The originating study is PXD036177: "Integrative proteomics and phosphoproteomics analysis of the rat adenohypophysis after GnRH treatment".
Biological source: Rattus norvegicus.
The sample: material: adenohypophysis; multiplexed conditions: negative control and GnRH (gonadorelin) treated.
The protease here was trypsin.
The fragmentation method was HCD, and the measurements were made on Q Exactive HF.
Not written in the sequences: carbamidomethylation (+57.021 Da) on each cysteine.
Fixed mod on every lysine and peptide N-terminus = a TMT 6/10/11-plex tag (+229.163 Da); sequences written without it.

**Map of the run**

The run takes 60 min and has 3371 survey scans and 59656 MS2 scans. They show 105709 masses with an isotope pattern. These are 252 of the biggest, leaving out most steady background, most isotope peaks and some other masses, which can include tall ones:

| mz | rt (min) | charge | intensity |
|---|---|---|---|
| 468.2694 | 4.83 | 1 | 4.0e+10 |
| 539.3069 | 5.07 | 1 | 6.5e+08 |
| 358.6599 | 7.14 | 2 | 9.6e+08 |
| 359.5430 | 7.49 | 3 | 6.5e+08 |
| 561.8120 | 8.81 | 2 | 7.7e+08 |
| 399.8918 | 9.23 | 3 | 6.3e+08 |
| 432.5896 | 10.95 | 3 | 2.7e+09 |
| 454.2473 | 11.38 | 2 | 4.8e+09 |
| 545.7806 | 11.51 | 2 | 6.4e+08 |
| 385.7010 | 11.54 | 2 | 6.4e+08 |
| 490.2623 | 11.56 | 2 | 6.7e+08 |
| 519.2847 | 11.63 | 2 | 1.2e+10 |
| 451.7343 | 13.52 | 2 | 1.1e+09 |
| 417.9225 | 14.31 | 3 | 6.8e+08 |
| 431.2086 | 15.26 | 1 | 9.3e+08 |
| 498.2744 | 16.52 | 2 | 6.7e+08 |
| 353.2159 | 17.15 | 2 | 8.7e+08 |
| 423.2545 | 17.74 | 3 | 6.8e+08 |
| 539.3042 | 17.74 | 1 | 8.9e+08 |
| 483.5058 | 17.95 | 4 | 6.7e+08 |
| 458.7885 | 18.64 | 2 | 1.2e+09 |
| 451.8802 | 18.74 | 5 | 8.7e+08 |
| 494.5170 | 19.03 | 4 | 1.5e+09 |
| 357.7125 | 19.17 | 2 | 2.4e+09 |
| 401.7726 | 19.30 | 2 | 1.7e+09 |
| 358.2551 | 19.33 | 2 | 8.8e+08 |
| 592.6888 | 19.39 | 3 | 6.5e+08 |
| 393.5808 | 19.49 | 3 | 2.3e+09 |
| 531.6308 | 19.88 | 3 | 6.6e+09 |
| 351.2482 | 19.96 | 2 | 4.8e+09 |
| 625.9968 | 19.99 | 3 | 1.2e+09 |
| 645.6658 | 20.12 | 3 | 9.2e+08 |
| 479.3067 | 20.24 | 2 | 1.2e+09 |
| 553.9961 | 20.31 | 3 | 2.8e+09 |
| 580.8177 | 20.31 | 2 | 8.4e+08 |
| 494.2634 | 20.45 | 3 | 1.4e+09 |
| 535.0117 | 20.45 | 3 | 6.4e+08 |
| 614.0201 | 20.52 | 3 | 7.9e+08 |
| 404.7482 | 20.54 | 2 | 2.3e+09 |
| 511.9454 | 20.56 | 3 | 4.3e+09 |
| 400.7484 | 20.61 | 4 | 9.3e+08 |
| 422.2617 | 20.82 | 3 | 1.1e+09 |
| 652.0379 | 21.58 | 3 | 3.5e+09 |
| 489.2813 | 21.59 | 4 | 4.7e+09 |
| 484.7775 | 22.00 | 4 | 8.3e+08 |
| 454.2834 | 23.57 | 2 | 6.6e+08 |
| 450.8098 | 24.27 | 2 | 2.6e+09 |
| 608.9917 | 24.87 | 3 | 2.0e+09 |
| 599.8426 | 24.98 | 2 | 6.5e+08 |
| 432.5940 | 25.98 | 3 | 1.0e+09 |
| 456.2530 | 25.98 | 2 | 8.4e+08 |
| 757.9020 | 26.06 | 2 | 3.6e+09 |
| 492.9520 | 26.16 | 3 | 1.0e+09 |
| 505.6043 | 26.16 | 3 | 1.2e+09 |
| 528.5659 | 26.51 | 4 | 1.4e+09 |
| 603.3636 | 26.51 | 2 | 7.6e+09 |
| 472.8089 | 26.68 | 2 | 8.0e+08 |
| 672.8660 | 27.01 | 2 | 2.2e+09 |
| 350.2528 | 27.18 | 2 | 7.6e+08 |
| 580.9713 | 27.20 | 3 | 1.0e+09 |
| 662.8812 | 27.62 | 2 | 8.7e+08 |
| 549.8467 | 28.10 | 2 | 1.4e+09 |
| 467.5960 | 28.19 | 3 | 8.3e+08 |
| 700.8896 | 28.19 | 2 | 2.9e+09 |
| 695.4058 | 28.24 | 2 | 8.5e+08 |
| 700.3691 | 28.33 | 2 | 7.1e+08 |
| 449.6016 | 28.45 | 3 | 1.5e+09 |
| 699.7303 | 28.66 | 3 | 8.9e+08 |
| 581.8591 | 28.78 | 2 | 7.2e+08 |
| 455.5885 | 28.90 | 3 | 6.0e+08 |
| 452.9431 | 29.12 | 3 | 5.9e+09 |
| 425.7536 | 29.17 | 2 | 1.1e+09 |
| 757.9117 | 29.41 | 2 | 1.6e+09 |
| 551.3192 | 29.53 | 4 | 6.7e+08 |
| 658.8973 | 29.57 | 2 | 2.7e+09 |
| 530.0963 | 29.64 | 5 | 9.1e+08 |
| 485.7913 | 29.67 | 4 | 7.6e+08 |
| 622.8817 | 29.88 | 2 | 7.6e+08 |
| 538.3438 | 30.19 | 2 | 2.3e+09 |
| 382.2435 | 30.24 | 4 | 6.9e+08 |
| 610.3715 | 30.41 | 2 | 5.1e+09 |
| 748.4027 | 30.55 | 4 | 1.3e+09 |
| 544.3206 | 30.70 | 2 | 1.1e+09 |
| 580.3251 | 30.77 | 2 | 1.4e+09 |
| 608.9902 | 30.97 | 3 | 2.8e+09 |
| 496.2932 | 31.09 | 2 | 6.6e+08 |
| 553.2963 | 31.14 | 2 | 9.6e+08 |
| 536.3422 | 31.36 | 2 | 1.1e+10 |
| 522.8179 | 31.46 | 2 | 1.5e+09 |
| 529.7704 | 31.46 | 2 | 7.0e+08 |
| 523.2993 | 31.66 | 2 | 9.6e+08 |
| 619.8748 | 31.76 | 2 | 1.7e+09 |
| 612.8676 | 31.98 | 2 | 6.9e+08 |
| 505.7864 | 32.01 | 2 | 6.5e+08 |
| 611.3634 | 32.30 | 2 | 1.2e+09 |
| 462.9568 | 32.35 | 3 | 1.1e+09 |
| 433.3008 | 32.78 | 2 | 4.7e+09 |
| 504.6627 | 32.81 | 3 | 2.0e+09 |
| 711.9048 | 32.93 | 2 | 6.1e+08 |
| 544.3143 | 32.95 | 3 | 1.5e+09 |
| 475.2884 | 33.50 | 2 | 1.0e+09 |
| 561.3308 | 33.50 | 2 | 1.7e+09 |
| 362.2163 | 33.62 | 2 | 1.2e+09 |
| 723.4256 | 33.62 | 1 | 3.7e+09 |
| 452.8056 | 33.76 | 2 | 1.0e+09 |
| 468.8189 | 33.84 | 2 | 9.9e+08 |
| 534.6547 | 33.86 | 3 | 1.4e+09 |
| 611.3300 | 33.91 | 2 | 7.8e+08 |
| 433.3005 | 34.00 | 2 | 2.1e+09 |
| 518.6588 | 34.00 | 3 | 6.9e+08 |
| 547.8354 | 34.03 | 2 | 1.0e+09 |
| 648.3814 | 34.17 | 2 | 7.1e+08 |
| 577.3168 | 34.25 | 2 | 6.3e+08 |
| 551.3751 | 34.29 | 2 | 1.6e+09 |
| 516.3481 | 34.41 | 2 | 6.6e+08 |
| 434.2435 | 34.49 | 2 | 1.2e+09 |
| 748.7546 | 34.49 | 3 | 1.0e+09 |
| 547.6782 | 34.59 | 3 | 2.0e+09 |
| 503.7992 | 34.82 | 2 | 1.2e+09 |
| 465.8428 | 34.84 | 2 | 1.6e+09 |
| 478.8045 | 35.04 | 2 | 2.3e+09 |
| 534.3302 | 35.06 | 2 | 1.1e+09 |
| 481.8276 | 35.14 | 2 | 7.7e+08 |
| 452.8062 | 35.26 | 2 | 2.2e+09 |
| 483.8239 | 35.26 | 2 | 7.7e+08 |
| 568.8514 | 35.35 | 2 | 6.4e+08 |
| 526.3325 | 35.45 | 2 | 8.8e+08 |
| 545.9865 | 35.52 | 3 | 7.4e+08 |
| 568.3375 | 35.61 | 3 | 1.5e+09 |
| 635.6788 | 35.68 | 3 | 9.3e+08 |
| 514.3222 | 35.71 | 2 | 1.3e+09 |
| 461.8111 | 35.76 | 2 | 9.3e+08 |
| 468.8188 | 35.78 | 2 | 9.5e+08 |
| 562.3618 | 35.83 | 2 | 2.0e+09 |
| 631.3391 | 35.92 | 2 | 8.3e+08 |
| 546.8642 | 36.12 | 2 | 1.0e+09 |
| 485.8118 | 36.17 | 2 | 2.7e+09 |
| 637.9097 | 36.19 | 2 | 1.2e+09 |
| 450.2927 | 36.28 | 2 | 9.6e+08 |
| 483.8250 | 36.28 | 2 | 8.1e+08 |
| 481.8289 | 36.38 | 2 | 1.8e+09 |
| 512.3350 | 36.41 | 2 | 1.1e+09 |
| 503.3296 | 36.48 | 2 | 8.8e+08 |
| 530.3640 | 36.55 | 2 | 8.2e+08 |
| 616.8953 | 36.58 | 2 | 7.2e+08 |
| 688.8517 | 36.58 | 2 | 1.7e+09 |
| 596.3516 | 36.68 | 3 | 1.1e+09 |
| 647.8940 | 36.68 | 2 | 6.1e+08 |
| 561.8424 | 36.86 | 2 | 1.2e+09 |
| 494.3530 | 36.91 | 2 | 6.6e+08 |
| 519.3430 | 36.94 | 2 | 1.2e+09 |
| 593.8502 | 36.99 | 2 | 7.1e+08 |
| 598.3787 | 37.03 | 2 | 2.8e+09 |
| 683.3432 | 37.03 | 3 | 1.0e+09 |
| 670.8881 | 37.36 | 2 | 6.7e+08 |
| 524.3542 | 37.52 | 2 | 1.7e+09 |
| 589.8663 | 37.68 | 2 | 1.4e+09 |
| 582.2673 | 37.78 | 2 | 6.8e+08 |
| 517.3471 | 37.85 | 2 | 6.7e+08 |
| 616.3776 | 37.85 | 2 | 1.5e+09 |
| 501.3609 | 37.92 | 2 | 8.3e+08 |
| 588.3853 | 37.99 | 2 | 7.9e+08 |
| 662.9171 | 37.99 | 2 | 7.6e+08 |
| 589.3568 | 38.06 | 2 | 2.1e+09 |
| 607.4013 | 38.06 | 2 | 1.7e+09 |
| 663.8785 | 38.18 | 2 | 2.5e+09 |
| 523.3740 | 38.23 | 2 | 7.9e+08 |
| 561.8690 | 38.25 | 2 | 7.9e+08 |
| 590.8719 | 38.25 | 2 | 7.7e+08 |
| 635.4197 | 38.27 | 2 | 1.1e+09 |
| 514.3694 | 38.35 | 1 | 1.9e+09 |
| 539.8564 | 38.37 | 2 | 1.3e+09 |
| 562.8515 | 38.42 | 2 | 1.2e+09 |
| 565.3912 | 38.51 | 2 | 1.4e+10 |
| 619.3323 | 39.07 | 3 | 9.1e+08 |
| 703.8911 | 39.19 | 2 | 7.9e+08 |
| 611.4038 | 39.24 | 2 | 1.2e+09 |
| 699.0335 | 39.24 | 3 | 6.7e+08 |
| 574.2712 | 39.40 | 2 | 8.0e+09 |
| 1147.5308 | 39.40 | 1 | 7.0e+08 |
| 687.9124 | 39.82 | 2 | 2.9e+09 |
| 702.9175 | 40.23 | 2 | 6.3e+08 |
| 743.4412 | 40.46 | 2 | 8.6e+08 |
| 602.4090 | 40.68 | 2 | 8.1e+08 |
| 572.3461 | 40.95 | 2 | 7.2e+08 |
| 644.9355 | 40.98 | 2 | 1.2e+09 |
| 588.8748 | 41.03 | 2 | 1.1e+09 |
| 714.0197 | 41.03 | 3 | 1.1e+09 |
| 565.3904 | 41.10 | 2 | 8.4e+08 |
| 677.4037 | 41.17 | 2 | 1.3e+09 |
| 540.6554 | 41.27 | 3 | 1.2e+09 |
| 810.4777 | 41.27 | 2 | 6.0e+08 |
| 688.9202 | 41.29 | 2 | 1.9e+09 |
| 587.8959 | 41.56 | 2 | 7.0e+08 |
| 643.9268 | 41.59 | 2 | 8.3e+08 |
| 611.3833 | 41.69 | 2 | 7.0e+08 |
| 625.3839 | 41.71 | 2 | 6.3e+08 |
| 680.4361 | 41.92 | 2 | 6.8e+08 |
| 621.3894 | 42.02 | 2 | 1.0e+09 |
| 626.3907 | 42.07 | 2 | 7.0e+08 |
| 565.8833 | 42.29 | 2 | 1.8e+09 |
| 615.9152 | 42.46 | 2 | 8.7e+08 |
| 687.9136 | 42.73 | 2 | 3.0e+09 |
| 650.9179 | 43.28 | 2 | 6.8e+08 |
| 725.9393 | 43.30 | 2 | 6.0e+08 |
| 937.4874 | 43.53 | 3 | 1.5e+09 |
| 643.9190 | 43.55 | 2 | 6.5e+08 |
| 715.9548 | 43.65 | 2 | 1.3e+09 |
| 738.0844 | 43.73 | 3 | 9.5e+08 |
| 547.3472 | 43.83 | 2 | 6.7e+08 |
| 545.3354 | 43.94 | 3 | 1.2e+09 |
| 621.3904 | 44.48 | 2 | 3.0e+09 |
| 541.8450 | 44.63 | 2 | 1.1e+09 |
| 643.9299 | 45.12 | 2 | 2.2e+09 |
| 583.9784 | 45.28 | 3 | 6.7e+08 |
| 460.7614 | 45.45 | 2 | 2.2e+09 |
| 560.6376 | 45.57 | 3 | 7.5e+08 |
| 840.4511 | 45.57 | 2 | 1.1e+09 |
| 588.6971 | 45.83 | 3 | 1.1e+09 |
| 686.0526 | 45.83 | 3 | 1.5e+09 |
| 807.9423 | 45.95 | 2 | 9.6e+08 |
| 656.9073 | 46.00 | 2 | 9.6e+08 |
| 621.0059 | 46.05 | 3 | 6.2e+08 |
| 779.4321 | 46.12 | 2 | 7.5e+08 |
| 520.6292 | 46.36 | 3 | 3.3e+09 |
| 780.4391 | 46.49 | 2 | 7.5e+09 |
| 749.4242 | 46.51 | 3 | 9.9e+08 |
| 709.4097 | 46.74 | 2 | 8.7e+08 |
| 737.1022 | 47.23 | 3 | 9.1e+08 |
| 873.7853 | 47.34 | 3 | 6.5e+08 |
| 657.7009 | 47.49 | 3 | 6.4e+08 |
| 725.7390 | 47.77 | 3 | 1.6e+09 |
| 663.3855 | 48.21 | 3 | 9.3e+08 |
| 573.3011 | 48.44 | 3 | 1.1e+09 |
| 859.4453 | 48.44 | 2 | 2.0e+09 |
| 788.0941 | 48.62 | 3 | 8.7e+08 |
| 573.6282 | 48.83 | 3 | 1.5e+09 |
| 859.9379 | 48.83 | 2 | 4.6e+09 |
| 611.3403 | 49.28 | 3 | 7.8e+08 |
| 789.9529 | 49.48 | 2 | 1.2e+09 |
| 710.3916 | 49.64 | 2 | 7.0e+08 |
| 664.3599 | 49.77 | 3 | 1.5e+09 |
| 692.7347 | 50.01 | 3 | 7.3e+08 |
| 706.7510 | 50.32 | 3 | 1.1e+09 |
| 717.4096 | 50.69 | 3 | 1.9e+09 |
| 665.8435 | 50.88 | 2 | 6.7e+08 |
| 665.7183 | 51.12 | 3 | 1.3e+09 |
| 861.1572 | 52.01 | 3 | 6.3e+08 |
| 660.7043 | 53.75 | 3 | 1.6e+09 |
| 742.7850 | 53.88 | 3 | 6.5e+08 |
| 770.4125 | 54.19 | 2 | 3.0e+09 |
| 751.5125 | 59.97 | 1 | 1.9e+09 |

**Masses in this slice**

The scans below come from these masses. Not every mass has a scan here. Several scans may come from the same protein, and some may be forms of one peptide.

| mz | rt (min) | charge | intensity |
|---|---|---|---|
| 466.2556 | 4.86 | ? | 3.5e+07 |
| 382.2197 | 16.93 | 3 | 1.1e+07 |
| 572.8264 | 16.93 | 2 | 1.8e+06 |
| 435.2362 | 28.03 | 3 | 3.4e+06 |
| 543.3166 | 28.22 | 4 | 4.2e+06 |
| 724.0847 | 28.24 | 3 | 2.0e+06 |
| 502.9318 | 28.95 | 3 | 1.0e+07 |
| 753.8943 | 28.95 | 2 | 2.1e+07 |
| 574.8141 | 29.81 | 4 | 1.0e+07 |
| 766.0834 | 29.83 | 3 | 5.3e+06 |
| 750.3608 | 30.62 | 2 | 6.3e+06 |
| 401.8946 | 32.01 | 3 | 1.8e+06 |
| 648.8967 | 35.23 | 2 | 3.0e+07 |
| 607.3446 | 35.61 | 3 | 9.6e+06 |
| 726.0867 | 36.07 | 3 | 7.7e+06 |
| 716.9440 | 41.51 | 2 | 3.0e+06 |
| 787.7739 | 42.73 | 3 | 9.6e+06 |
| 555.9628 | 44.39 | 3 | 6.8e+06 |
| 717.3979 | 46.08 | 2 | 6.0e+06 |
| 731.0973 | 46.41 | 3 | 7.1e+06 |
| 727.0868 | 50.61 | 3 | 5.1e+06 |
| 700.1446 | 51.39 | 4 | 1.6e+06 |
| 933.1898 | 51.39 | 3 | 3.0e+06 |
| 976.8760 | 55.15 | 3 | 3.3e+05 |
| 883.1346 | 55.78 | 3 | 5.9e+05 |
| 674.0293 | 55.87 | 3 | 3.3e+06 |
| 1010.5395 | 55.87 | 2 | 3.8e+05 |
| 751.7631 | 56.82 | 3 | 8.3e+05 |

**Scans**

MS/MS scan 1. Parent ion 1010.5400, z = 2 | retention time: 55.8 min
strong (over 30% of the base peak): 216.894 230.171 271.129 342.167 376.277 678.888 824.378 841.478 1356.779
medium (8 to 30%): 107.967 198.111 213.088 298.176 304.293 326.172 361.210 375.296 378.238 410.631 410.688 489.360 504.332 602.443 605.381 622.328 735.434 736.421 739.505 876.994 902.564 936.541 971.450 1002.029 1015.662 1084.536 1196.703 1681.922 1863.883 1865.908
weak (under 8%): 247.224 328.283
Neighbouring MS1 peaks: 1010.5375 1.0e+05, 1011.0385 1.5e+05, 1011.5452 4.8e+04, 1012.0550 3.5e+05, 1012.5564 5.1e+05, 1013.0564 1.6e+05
Peaks accounted for:
y1+ 376.277
y2+ 504.332
y3+ 605.381
y4+ 736.421
y6+ 936.541
y8+ 1196.703
b1+ 361.210
b3+ 622.328
b5+ 824.378
b6+ 971.450
b7+ 1084.536
precursor-NH3++ 1002.029
whole tag 230.171
First choice: MNFSDFLTVMTQK
Match confidence: 0.99
From: Centrin 2 (Cetn2, G3V9W0)

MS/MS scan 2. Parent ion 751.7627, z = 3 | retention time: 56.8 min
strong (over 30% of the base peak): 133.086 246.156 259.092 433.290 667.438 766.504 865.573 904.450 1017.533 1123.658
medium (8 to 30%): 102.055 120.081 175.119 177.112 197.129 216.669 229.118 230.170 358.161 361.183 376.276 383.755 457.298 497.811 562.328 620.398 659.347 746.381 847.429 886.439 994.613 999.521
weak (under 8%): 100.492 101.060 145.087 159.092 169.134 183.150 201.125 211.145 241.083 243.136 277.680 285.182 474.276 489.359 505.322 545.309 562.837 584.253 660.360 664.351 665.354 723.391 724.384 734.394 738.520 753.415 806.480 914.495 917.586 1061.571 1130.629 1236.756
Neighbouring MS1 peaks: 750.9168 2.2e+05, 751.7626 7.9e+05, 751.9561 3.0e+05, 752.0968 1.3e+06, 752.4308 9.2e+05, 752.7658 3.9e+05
Peaks accounted for:
y1+ 175.119
y2+ 246.156
y3+ 361.183
y5+ 545.309
y6+ 659.347
y7+ 746.381
y8+ 847.429
y9+ 904.450
y10+ 1017.533
y11+ 1130.629
b2+ 457.298
b4+ 667.438
b5+ 766.504
b6+ 865.573
b7+ 994.613
b8+ 1123.658
y9-H2O+ 886.439
y10-H2O+ 999.521
int LP-CO 183.150
int VE-CO 201.125
int LP 211.145
int VE 229.118
int EE-H2O 241.083
int EL 243.136
int EE 259.092
int VEE 358.161
Imm-E 102.055
whole tag 230.170
First choice: NLPLVVEELLGTSNALDAR
Match confidence: 0.99
From: FRAS1 related extracellular matrix 2 (Frem2, D3ZG74)

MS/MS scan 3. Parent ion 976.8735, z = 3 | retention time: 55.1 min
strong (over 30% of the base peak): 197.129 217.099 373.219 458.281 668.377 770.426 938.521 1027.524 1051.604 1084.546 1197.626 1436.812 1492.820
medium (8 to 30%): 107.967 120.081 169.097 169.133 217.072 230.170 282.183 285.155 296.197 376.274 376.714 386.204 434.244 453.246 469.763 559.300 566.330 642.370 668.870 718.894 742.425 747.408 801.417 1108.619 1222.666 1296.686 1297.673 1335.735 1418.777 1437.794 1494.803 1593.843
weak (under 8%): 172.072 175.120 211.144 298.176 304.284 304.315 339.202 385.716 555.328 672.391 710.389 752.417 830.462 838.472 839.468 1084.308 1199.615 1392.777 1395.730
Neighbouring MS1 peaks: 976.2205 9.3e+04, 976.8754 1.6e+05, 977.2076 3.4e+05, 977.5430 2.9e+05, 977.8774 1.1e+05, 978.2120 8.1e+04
Peaks accounted for:
y1+ 175.120
y3+ 373.219
y4+ 559.300
y5+ 672.391
y6+ 801.417
y8+ 1027.524
y9+ 1084.546
y10+ 1197.626
y11+ 1296.686
y13+ 1492.820
y14+ 1593.843
b2+ 458.281
b3+ 555.328
b4+ 642.370
b5+ 770.426
b7+ 938.521
b8+ 1051.604
b9+ 1108.619
b10+ 1222.666
b11+ 1335.735
b12+ 1436.812
b5-H2O+ 752.417
b12-H2O+ 1418.777
int PA 169.097
int PV-CO 169.133
int GN 172.072
int PV 197.129
int PAL 282.183
int LGN 285.155
int PVV 296.197
int TPV 298.176
int PALG 339.202
int GNLT 386.204
int PALGN 453.246
int PALGNL 566.330
whole tag 230.170
First choice: LDPSQPALGNLTPVVLGPEELWPTR
Match confidence: 0.99
From: Caspase-9 (Casp9, A0A9K3Y7W8)

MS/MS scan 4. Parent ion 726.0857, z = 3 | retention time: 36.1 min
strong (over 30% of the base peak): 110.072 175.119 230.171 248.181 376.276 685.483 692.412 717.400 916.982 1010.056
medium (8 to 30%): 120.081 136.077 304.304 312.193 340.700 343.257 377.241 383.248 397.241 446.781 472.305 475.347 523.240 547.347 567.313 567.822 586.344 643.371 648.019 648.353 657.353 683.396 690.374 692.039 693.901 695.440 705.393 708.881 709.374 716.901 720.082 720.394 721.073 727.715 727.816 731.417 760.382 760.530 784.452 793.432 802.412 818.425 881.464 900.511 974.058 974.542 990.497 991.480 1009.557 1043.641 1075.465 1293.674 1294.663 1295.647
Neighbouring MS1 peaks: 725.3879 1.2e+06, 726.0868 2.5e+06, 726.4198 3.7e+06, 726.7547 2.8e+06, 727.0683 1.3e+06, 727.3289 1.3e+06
Peaks accounted for:
y1+ 376.276
y2+ 475.347
y8+ 1043.641
y11++ 692.412
y15++ 900.511
b1+ 377.241
b5+ 793.432
b8++ 567.313
b11++ 708.881
precursor-H2O+++ 720.082
Imm-F 120.081
whole tag 230.171
First choice: FSVTEPSRPGESVVVK
Match confidence: 0.90
From: FRAS1 related extracellular matrix 2 (Frem2, D3ZG74)

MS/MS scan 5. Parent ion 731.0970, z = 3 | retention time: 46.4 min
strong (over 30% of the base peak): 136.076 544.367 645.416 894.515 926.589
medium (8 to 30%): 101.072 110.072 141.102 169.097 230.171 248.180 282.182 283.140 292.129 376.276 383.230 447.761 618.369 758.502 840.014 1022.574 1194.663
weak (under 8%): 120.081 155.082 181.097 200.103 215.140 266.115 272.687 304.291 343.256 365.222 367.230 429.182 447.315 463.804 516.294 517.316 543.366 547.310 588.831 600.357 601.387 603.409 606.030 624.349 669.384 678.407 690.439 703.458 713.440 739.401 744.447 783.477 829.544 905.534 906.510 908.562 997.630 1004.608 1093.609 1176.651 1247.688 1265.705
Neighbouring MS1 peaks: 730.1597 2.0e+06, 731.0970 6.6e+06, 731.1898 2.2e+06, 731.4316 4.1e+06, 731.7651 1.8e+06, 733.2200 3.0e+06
Peaks accounted for:
y1+ 376.276
y2+ 447.315
y3+ 544.367
y3++ 272.687
y4+ 645.416
y5+ 758.502
y6+ 829.544
y7+ 926.589
y7++ 463.804
y8+ 997.630
b1+ 343.256
b3+ 517.316
b4+ 618.369
b6+ 894.515
b7+ 1022.574
b8+ 1093.609
b9+ 1194.663
b10+ 1265.705
b4-H2O+ 600.357
b5-H2O+ 713.440
b9-H2O+ 1176.651
b10-H2O+ 1247.688
int AP-CO 141.102
int AP 169.097
int QA 200.103
int TL 215.140
int PAL 282.182
int YQ 292.129
int PALT 383.230
Imm-Q 101.072
Imm-Y 136.076
whole tag 230.171
First choice: ISSTLYQATAPALTPAK
Match confidence: 0.99
From: Dolichyl-diphosphooligosaccharide--protein glycosyltransferase subunit KCP2 (Krtcap2, B2RZC9)

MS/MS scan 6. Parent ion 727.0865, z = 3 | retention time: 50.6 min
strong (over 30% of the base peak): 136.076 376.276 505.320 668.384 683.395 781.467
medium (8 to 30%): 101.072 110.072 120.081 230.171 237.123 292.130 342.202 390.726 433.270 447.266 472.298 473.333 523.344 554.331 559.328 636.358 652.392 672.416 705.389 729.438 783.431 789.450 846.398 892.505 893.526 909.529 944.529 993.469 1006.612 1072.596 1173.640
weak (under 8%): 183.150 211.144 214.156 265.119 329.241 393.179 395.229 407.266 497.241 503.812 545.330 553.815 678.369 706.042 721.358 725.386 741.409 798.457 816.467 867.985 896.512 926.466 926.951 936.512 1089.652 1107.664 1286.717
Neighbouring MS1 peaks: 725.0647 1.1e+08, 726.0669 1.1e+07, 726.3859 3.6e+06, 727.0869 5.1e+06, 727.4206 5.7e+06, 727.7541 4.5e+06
Peaks accounted for:
y1+ 376.276
y2+ 505.320
y3+ 668.384
y4+ 781.467
y5+ 909.529
y6+ 1072.596
y7+ 1173.640
y8+ 1286.717
b2+ 472.298
b4+ 683.395
b6+ 893.526
b7+ 1006.612
b8+ 1107.664
y5-NH3+ 892.505
b8-H2O+ 1089.652
int LP-CO 183.150
int LP 211.144
int TY-CO 237.123
int TY 265.119
int YQ 292.130
int TYQ 393.179
Imm-Q 101.072
Imm-Y 136.076
whole tag 230.171
First choice: ELPNPLLTYQLYEK
Match confidence: 0.99
From: Rho GTPase activating protein 32 (Arhgap32, A0ABK0LN08)
Apparently also in the isolation window: ISELGSQLSDEAVEDGLFHEFK (4+), giving y2+ 523.344, b3+ 559.328, y3+ 652.392, b4+ 672.416, b5+ 729.438, y4+ 789.450, b6+ 816.467, y5+ 936.512, b7+ 944.529

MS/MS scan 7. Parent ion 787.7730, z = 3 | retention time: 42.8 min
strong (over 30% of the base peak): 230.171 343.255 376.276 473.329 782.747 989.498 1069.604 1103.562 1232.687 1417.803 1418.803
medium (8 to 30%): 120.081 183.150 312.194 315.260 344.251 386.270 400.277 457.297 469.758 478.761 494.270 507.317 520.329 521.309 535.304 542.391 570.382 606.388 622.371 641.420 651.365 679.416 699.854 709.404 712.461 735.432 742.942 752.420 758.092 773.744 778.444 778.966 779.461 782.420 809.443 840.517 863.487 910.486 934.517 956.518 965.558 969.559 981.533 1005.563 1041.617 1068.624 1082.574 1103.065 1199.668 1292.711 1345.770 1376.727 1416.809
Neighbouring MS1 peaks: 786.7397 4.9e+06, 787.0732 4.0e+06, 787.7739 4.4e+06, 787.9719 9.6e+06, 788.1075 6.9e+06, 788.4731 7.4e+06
Peaks accounted for:
y1+ 376.276
y3+ 520.329
y4+ 651.365
y5+ 752.420
y6+ 809.443
y7+ 910.486
y8+ 981.533
y9+ 1082.574
y11+ 1292.711
b1+ 343.255
b7+ 956.518
b7++ 478.761
b8+ 1069.604
b8++ 535.304
b7-H2O++ 469.758
a1+ 315.260
int PIT 312.194
Imm-F 120.081
whole tag 230.171
First choice: IQHGFSGIPITATGTMGSK
Match confidence: 0.99
From: Inosine-5'-monophosphate dehydrogenase 1 (Impdh1, D3ZLZ7)

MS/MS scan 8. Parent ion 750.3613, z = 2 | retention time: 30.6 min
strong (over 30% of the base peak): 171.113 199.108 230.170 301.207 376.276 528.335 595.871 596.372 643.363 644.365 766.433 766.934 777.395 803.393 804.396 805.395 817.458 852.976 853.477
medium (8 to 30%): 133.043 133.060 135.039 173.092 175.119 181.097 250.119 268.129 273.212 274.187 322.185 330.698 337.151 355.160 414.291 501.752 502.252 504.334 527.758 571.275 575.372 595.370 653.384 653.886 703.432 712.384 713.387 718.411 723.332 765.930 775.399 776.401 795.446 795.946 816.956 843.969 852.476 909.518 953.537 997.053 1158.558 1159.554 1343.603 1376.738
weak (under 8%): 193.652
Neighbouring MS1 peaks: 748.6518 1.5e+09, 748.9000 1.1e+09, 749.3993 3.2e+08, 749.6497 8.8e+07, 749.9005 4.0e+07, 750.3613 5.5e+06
Peaks accounted for:
y1+ 175.119
y2+ 274.187
y7+ 777.395
b4+ 723.332
Imm-C(cam) 133.043
whole tag 230.170
First choice: FACDYGPGEVR
Match confidence: 0.90
From: FRAS1 related extracellular matrix 2 (Frem2, D3ZG74)

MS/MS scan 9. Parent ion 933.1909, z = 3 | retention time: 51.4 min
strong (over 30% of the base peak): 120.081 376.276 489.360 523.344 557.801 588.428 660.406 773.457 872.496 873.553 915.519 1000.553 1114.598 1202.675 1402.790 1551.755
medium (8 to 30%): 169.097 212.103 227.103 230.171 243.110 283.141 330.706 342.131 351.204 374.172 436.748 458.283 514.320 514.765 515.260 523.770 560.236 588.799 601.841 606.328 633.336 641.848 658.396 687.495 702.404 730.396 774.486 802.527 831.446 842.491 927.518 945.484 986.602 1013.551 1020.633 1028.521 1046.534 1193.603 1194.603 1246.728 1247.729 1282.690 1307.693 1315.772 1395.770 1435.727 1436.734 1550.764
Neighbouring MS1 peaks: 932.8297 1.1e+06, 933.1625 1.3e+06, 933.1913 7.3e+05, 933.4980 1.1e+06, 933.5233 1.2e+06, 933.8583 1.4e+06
Peaks accounted for:
y1+ 376.276
y2+ 523.344
y3+ 660.406
y3++ 330.706
y6+ 986.602
y8+ 1202.675
y8++ 601.841
y9+ 1315.772
y10+ 1402.790
y13++ 842.491
b2+ 458.283
b4+ 658.396
b6+ 872.496
b7+ 1000.553
b8+ 1114.598
b10+ 1282.690
b11+ 1395.770
precursor-NH3+++ 927.518
int PA 169.097
int NP 212.103
int QN 243.110
int NPA 283.141
Imm-F 120.081
whole tag 230.171
First choice: VELSDVQNPAISISENVLHFK
Match confidence: 0.99
From: Very-long-chain (3R)-3-hydroxyacyl-CoA dehydratase (Hacd3, A6J5D7)
Apparently also in the isolation window: NAVSETNTFLEDPEFADVVLK (3+), giving y2+ 489.360, b3+ 514.320, y3+ 588.428, y4+ 687.495, b5+ 730.396, y5+ 802.527, b6+ 831.446, b7+ 945.484, y7+ 1020.633, b8+ 1046.534, b9+ 1193.603, y9+ 1246.728, b11+ 1435.727, b12+ 1550.764

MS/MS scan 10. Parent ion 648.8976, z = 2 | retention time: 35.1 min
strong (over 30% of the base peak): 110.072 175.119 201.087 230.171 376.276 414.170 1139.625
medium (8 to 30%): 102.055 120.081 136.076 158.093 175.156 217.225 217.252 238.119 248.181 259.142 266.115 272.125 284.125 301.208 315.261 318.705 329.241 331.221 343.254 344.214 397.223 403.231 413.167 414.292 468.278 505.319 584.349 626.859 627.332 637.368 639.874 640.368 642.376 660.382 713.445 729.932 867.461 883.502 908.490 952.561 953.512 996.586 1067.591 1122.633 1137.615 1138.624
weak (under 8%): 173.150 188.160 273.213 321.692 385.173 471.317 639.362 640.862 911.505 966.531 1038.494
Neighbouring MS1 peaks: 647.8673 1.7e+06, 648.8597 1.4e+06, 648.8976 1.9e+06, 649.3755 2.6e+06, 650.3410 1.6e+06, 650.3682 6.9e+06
Peaks accounted for:
y1+ 175.119
y6+ 584.349
y9+ 883.502
y10+ 996.586
b1+ 301.208
b2+ 414.292
b3+ 471.317
b5+ 713.445
b8+ 952.561
y1-NH3+ 158.093
a1+ 273.213
Imm-E 102.055
whole tag 230.171
First choice: ALGIEPAAVAR
Match confidence: 0.99
From: Immunity-related GTPase Q (Irgq, A0ABK0M2S5)

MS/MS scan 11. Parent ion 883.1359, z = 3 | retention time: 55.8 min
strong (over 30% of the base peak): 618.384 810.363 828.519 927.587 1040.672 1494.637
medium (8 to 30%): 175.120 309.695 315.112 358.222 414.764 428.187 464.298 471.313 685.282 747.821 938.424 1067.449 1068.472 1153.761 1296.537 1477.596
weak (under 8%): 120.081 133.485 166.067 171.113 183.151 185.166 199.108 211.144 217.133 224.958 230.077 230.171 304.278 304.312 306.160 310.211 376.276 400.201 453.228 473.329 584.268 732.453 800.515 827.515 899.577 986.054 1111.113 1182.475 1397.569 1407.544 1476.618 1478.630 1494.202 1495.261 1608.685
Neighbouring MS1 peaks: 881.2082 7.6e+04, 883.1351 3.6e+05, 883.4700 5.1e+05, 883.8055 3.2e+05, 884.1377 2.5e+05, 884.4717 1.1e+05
Peaks accounted for:
y1+ 175.120
y2+ 306.160
y3+ 453.228
y4+ 584.268
y6+ 810.363
y7+ 938.424
y10+ 1296.537
y12+ 1494.637
y12++ 747.821
b2+ 471.313
b3+ 618.384
b5+ 828.519
b6+ 927.587
b7+ 1040.672
b8+ 1153.761
y12-H2O+ 1476.618
int PT-CO 171.113
int PI-CO 183.151
int PT 199.108
int PI 211.144
int ND 230.077
int PIV 310.211
int PTNDEQ 685.282
Imm-F 120.081
whole tag 230.171
First choice: QIFPIVIIPTNDEQPEMFMR
Match confidence: 0.99
From: FRAS1 related extracellular matrix 2 (Frem2, D3ZG74)

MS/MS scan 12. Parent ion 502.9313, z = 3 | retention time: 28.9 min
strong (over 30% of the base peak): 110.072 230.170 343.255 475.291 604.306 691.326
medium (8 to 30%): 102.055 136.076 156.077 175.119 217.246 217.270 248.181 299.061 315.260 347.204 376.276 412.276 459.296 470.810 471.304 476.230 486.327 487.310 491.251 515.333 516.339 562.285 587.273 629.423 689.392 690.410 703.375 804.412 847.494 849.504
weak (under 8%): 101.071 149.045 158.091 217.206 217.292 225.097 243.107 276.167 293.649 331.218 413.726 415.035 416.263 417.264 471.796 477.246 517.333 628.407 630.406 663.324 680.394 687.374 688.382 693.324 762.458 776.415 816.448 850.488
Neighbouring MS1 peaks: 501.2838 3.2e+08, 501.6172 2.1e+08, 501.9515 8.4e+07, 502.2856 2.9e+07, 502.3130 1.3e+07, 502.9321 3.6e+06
Peaks accounted for:
y1+ 175.119
y2+ 276.167
y3+ 347.204
y5+ 604.306
y6+ 703.375
b1+ 331.218
b2+ 491.251
b3+ 562.285
b4+ 691.326
b5+ 804.412
y1-NH3+ 158.091
y5-NH3+ 587.273
y5-H2O++ 293.649
a5+ 776.415
Imm-Q 101.071
Imm-E 102.055
whole tag 230.170
First choice: TCAELVQEATR
Match confidence: 0.99
From: Deaminated glutathione amidase (Nit1, Q7TQ94)

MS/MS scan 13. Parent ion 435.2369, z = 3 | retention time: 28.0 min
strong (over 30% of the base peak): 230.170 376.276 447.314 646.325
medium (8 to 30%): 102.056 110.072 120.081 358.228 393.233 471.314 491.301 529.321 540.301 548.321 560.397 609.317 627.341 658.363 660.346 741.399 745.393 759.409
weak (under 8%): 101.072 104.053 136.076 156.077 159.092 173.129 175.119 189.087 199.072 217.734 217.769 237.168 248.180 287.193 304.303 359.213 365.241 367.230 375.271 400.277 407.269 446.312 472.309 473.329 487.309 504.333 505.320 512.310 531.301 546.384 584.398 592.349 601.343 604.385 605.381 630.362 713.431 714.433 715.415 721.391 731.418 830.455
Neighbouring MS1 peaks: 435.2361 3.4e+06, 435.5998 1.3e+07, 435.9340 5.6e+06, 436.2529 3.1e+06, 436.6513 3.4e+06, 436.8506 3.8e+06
Peaks accounted for:
y1+ 376.276
y2+ 491.301
y3+ 548.321
b1+ 393.233
b2+ 540.301
b3+ 627.341
y3-NH3+ 531.301
y4-NH3+ 660.346
b3-H2O+ 609.317
a1+ 365.241
a2+ 512.310
Imm-E 102.056
Imm-F 120.081
Imm-Y 136.076
whole tag 230.170
First choice: YFSEGDK
Match confidence: 0.98
From: Inosine-5'-monophosphate dehydrogenase 1 (Impdh1, D3ZLZ7)

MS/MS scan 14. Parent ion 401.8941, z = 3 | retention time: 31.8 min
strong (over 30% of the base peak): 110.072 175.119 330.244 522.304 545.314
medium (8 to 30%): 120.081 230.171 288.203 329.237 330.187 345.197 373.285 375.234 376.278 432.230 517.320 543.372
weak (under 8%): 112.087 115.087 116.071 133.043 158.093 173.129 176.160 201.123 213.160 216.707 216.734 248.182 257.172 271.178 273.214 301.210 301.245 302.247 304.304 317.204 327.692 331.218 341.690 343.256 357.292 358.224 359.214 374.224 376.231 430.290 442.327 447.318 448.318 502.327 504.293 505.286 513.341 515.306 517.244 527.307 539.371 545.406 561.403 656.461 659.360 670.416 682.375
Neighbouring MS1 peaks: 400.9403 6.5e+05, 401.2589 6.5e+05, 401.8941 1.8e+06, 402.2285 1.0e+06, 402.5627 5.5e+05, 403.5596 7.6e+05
Peaks accounted for:
y1+ 175.119
y2+ 288.203
y3+ 375.234
y4+ 522.304
y5+ 659.360
y5++ 330.187
b1+ 345.197
b2+ 432.230
b3+ 545.314
b4+ 682.375
b4++ 341.690
y1-NH3+ 158.093
y2-NH3+ 271.178
y4-H2O+ 504.293
b3-H2O+ 527.307
a1+ 317.204
a3+ 517.320
int SL-CO 173.129
int SL 201.123
Imm-H 110.072
Imm-R-NH3 112.087
Imm-F 120.081
whole tag 230.171
First choice: DSLHFSLR
Match confidence: 0.99
From: FRAS1 related extracellular matrix 2 (Frem2, D3ZG74)

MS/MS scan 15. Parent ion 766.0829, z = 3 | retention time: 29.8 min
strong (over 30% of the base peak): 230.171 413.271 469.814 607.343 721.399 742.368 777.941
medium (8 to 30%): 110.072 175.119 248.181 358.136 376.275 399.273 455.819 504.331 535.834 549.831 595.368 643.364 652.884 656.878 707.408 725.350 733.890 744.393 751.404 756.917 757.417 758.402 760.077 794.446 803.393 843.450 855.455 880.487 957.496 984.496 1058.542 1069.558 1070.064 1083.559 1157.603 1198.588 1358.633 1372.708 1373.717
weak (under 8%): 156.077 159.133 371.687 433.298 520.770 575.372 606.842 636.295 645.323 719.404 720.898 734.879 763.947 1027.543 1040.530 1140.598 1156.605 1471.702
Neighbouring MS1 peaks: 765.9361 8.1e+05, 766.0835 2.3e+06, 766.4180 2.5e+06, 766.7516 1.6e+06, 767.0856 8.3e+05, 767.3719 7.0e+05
Peaks accounted for:
y1+ 175.119
y7+ 742.368
y7++ 371.687
y8+ 855.455
y9+ 984.496
y10+ 1083.559
y11+ 1198.588
y12+ 1358.633
y13+ 1471.702
b3++ 413.271
b4++ 469.814
b5++ 549.831
b6++ 607.343
b7++ 656.878
b8++ 721.399
b9++ 777.941
precursor-H2O+++ 760.077
Imm-H 110.072
whole tag 230.171
First choice: KTHLCDVEIPGQGPMR
Match confidence: 0.99
From: Deaminated glutathione amidase (Nit1, Q7TQ94)

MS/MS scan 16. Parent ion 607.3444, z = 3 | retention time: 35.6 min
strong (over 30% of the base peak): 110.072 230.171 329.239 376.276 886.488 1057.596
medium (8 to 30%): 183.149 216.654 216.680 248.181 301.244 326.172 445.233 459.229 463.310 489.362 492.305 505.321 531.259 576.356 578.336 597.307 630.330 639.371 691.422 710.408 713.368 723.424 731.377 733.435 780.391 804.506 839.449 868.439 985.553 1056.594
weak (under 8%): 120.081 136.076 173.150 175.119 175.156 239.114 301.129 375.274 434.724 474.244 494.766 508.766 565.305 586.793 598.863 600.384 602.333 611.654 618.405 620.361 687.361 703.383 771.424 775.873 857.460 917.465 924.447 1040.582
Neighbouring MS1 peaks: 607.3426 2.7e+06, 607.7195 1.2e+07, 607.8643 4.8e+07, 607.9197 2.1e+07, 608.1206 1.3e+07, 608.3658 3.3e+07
Peaks accounted for:
y1+ 376.276
y2+ 463.310
y3+ 578.336
y4+ 691.422
y5+ 804.506
b3+ 620.361
b4+ 780.391
b5+ 917.465
b5++ 459.229
b6++ 508.766
b7++ 565.305
Imm-H 110.072
Imm-Y 136.076
whole tag 230.171
First choice: IYNCHVLLN[Deamidated]SK
Match confidence: 0.99
From: Deaminated glutathione amidase (Nit1, Q7TQ94)

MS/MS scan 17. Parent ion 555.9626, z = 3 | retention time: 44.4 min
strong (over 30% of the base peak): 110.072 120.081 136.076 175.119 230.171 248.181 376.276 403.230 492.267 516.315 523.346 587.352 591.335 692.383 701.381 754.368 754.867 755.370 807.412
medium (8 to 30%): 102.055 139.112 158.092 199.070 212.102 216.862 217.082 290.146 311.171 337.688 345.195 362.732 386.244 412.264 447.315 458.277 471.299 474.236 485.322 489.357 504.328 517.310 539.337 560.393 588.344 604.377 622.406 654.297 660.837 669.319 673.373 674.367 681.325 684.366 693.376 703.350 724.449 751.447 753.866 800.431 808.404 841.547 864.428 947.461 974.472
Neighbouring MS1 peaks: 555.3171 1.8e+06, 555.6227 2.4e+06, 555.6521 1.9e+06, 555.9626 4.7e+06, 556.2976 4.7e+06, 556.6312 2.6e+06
Peaks accounted for:
y1+ 175.119
y2+ 290.146
y3+ 403.230
y4+ 516.315
y5+ 587.352
b2+ 492.267
b3+ 591.335
b4+ 692.383
b5+ 807.412
b6+ 864.428
y1-NH3+ 158.092
y6-NH3+ 684.366
b4-H2O+ 674.367
b7-H2O+ 947.461
int TD-H2O 199.070
int TD 217.082
Imm-F 120.081
whole tag 230.171
First choice: FDVTDGTNALIDR
Match confidence: 0.98
From: FRAS1 related extracellular matrix 2 (Frem2, D3ZG74)

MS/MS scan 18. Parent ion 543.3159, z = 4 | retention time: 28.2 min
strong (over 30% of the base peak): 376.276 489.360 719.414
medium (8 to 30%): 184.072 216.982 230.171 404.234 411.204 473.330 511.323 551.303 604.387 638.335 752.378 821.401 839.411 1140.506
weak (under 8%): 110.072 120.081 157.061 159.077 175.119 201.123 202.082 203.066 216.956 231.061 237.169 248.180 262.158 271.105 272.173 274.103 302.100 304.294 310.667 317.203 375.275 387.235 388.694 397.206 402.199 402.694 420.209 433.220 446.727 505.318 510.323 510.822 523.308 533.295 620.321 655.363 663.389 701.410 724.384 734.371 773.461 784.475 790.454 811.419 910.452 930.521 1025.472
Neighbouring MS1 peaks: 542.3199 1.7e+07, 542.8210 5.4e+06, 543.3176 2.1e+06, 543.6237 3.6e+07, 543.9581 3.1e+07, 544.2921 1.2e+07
Peaks accounted for:
y1+ 376.276
y2+ 473.330
y2++ 237.169
y7+ 930.521
b5+ 773.461
b5++ 387.235
Imm-H 110.072
whole tag 230.171
First choice: HGHLVILGSPSSDPAPK
Match confidence: 0.90
From: FRAS1 related extracellular matrix 2 (Frem2, D3ZG74)
Apparently also in the isolation window: SSFSNSADDIK (3+), giving b2+ 404.234, y2+ 489.360, b3+ 551.303, y3+ 604.387, b4+ 638.335, y4+ 719.414, b5+ 752.378, y5+ 790.454, b6+ 839.411, b7+ 910.452, b8+ 1025.472, b9+ 1140.506

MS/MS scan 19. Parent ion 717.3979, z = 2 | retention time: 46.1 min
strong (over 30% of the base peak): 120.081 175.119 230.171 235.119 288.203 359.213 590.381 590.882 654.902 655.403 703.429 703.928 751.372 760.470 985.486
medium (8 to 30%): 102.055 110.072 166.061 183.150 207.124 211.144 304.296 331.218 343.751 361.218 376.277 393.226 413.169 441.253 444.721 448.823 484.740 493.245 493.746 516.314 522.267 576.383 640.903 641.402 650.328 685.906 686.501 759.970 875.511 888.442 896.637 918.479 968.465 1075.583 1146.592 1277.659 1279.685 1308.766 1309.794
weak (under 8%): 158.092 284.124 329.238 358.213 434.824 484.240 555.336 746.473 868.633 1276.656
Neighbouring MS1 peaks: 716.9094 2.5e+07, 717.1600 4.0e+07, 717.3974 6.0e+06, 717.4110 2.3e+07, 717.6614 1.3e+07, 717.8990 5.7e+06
Peaks accounted for:
y1+ 175.119
y2+ 288.203
y4+ 516.314
y9+ 1075.583
b1+ 359.213
b3+ 555.336
b6+ 918.479
b8+ 1146.592
y1-NH3+ 158.092
a1+ 331.218
Imm-E 102.055
Imm-F 120.081
whole tag 230.171
First choice: EPVTFDLDIR
Match confidence: 0.98
From: FRAS1 related extracellular matrix 2 (Frem2, D3ZG74)

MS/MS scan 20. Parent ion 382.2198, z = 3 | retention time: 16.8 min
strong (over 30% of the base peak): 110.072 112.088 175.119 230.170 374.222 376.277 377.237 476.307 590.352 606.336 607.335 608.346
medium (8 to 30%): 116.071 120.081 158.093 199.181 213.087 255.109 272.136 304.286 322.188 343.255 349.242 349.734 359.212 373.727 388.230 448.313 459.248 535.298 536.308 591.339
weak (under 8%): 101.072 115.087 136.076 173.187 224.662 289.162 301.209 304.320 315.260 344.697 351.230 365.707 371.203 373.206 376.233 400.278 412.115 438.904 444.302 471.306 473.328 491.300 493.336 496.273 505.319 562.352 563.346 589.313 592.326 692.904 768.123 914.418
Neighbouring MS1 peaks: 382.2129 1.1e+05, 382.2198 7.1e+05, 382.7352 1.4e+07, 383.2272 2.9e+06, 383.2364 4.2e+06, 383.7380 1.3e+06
Peaks accounted for:
y1+ 175.119
y2+ 322.188
y3+ 459.248
b1+ 343.255
b2+ 444.302
y1-NH3+ 158.093
a1+ 315.260
Imm-Q 101.072
Imm-H 110.072
Imm-R-NH3 112.088
Imm-F 120.081
whole tag 230.170
First choice: LTNQHFR
Match confidence: 0.90
From: FRAS1 related extracellular matrix 2 (Frem2, D3ZG74)

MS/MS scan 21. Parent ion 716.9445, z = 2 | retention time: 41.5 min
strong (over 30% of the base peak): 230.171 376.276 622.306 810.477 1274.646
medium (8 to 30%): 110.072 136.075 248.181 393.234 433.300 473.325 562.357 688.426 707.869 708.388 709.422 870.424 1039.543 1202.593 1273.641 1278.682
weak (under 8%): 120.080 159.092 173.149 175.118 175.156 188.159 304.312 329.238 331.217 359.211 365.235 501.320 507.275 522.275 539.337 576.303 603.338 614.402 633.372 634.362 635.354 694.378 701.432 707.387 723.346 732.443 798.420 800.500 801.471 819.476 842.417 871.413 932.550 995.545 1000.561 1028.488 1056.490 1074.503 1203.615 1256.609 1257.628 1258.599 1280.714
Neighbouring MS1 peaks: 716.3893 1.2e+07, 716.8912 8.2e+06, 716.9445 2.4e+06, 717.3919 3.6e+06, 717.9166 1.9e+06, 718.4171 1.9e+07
Peaks accounted for:
y1+ 376.276
y2+ 433.300
y4+ 633.372
y5+ 732.443
y6+ 819.476
y7+ 932.550
b1+ 331.217
b3+ 501.320
b4+ 614.402
b5+ 701.432
b6+ 800.500
b8+ 1000.561
y6-H2O+ 801.471
a3+ 473.325
whole tag 230.171
First choice: TGLLSVAEGK
Match confidence: 0.99
From: Rho GTPase activating protein 32 (Arhgap32, A0ABK0LN08)

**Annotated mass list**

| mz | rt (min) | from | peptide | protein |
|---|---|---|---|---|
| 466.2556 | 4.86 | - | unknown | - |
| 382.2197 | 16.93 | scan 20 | LTNQHFR | Frem2 |
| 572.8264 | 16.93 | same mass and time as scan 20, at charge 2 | LTNQHFR | Frem2 |
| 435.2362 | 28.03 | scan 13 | YFSEGDK | Impdh1 |
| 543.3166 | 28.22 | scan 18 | HGHLVILGSPSSDPAPK | Frem2 |
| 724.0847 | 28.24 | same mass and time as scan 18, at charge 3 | HGHLVILGSPSSDPAPK | Frem2 |
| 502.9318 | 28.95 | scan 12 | TCAELVQEATR | Nit1 |
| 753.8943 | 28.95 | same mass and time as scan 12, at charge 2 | TCAELVQEATR | Nit1 |
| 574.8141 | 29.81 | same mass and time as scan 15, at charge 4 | KTHLCDVEIPGQGPMR | Nit1 |
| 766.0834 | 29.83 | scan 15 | KTHLCDVEIPGQGPMR | Nit1 |
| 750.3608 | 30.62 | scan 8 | FACDYGPGEVR | Frem2 |
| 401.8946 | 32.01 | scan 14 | DSLHFSLR | Frem2 |
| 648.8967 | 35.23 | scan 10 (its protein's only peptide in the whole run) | ALGIEPAAVAR | Irgq (rests on one peptide) |
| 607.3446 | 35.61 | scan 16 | IYNCHVLLN[Deamidated]SK | Nit1 |
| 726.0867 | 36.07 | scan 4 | FSVTEPSRPGESVVVK | Frem2 |
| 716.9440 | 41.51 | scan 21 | TGLLSVAEGK | Arhgap32 |
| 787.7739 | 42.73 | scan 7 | IQHGFSGIPITATGTMGSK | Impdh1 |
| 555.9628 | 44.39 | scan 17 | FDVTDGTNALIDR | Frem2 |
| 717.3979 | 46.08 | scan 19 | EPVTFDLDIR | Frem2 |
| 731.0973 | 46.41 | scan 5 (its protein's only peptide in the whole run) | ISSTLYQATAPALTPAK | Krtcap2 (rests on one peptide) |
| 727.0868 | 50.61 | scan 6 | ELPNPLLTYQLYEK | Arhgap32 |
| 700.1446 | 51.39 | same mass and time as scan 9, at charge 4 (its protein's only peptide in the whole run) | VELSDVQNPAISISENVLHFK | Hacd3 (rests on one peptide) |
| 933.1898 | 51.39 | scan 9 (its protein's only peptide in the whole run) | VELSDVQNPAISISENVLHFK | Hacd3 (rests on one peptide) |
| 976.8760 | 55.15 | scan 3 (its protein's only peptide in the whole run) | LDPSQPALGNLTPVVLGPEELWPTR | Casp9 (rests on one peptide) |
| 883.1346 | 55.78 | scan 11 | QIFPIVIIPTNDEQPEMFMR | Frem2 |
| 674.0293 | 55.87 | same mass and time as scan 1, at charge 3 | MNFSDFLTVMTQK | Cetn2 |
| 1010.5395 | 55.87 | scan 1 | MNFSDFLTVMTQK | Cetn2 |
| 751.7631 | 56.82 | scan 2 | NLPLVVEELLGTSNALDAR | Frem2 |

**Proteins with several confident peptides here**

- Scans 2, 4, 8, 11, 14, 17, 18, 19 and 20: 9 peptides of FRAS1 related extracellular matrix 2 (Frem2, D3ZG74). These scans cover residues 184-194, 242-260, 546-562, 1230-1249, 1449-1461, 1743-1750, 1812-1818, 2311-2326 and 2889-2898 of its 3224 residues.
- Scans 6 and 21: 2 peptides of Rho GTPase activating protein 32 (Arhgap32, A0ABK0LN08). These scans cover residues 477-490 and 1827-1836 of its 2112 residues.
- Scans 7 and 13: 2 peptides of Inosine-5'-monophosphate dehydrogenase 1 (Impdh1, D3ZLZ7). These scans cover residues 135-153 and 430-436 of its 514 residues.
- Scans 12, 15 and 16: 3 peptides of Deaminated glutathione amidase (Nit1, Q7TQ94). These scans cover residues 67-77, 143-153 and 162-177 of its 327 residues.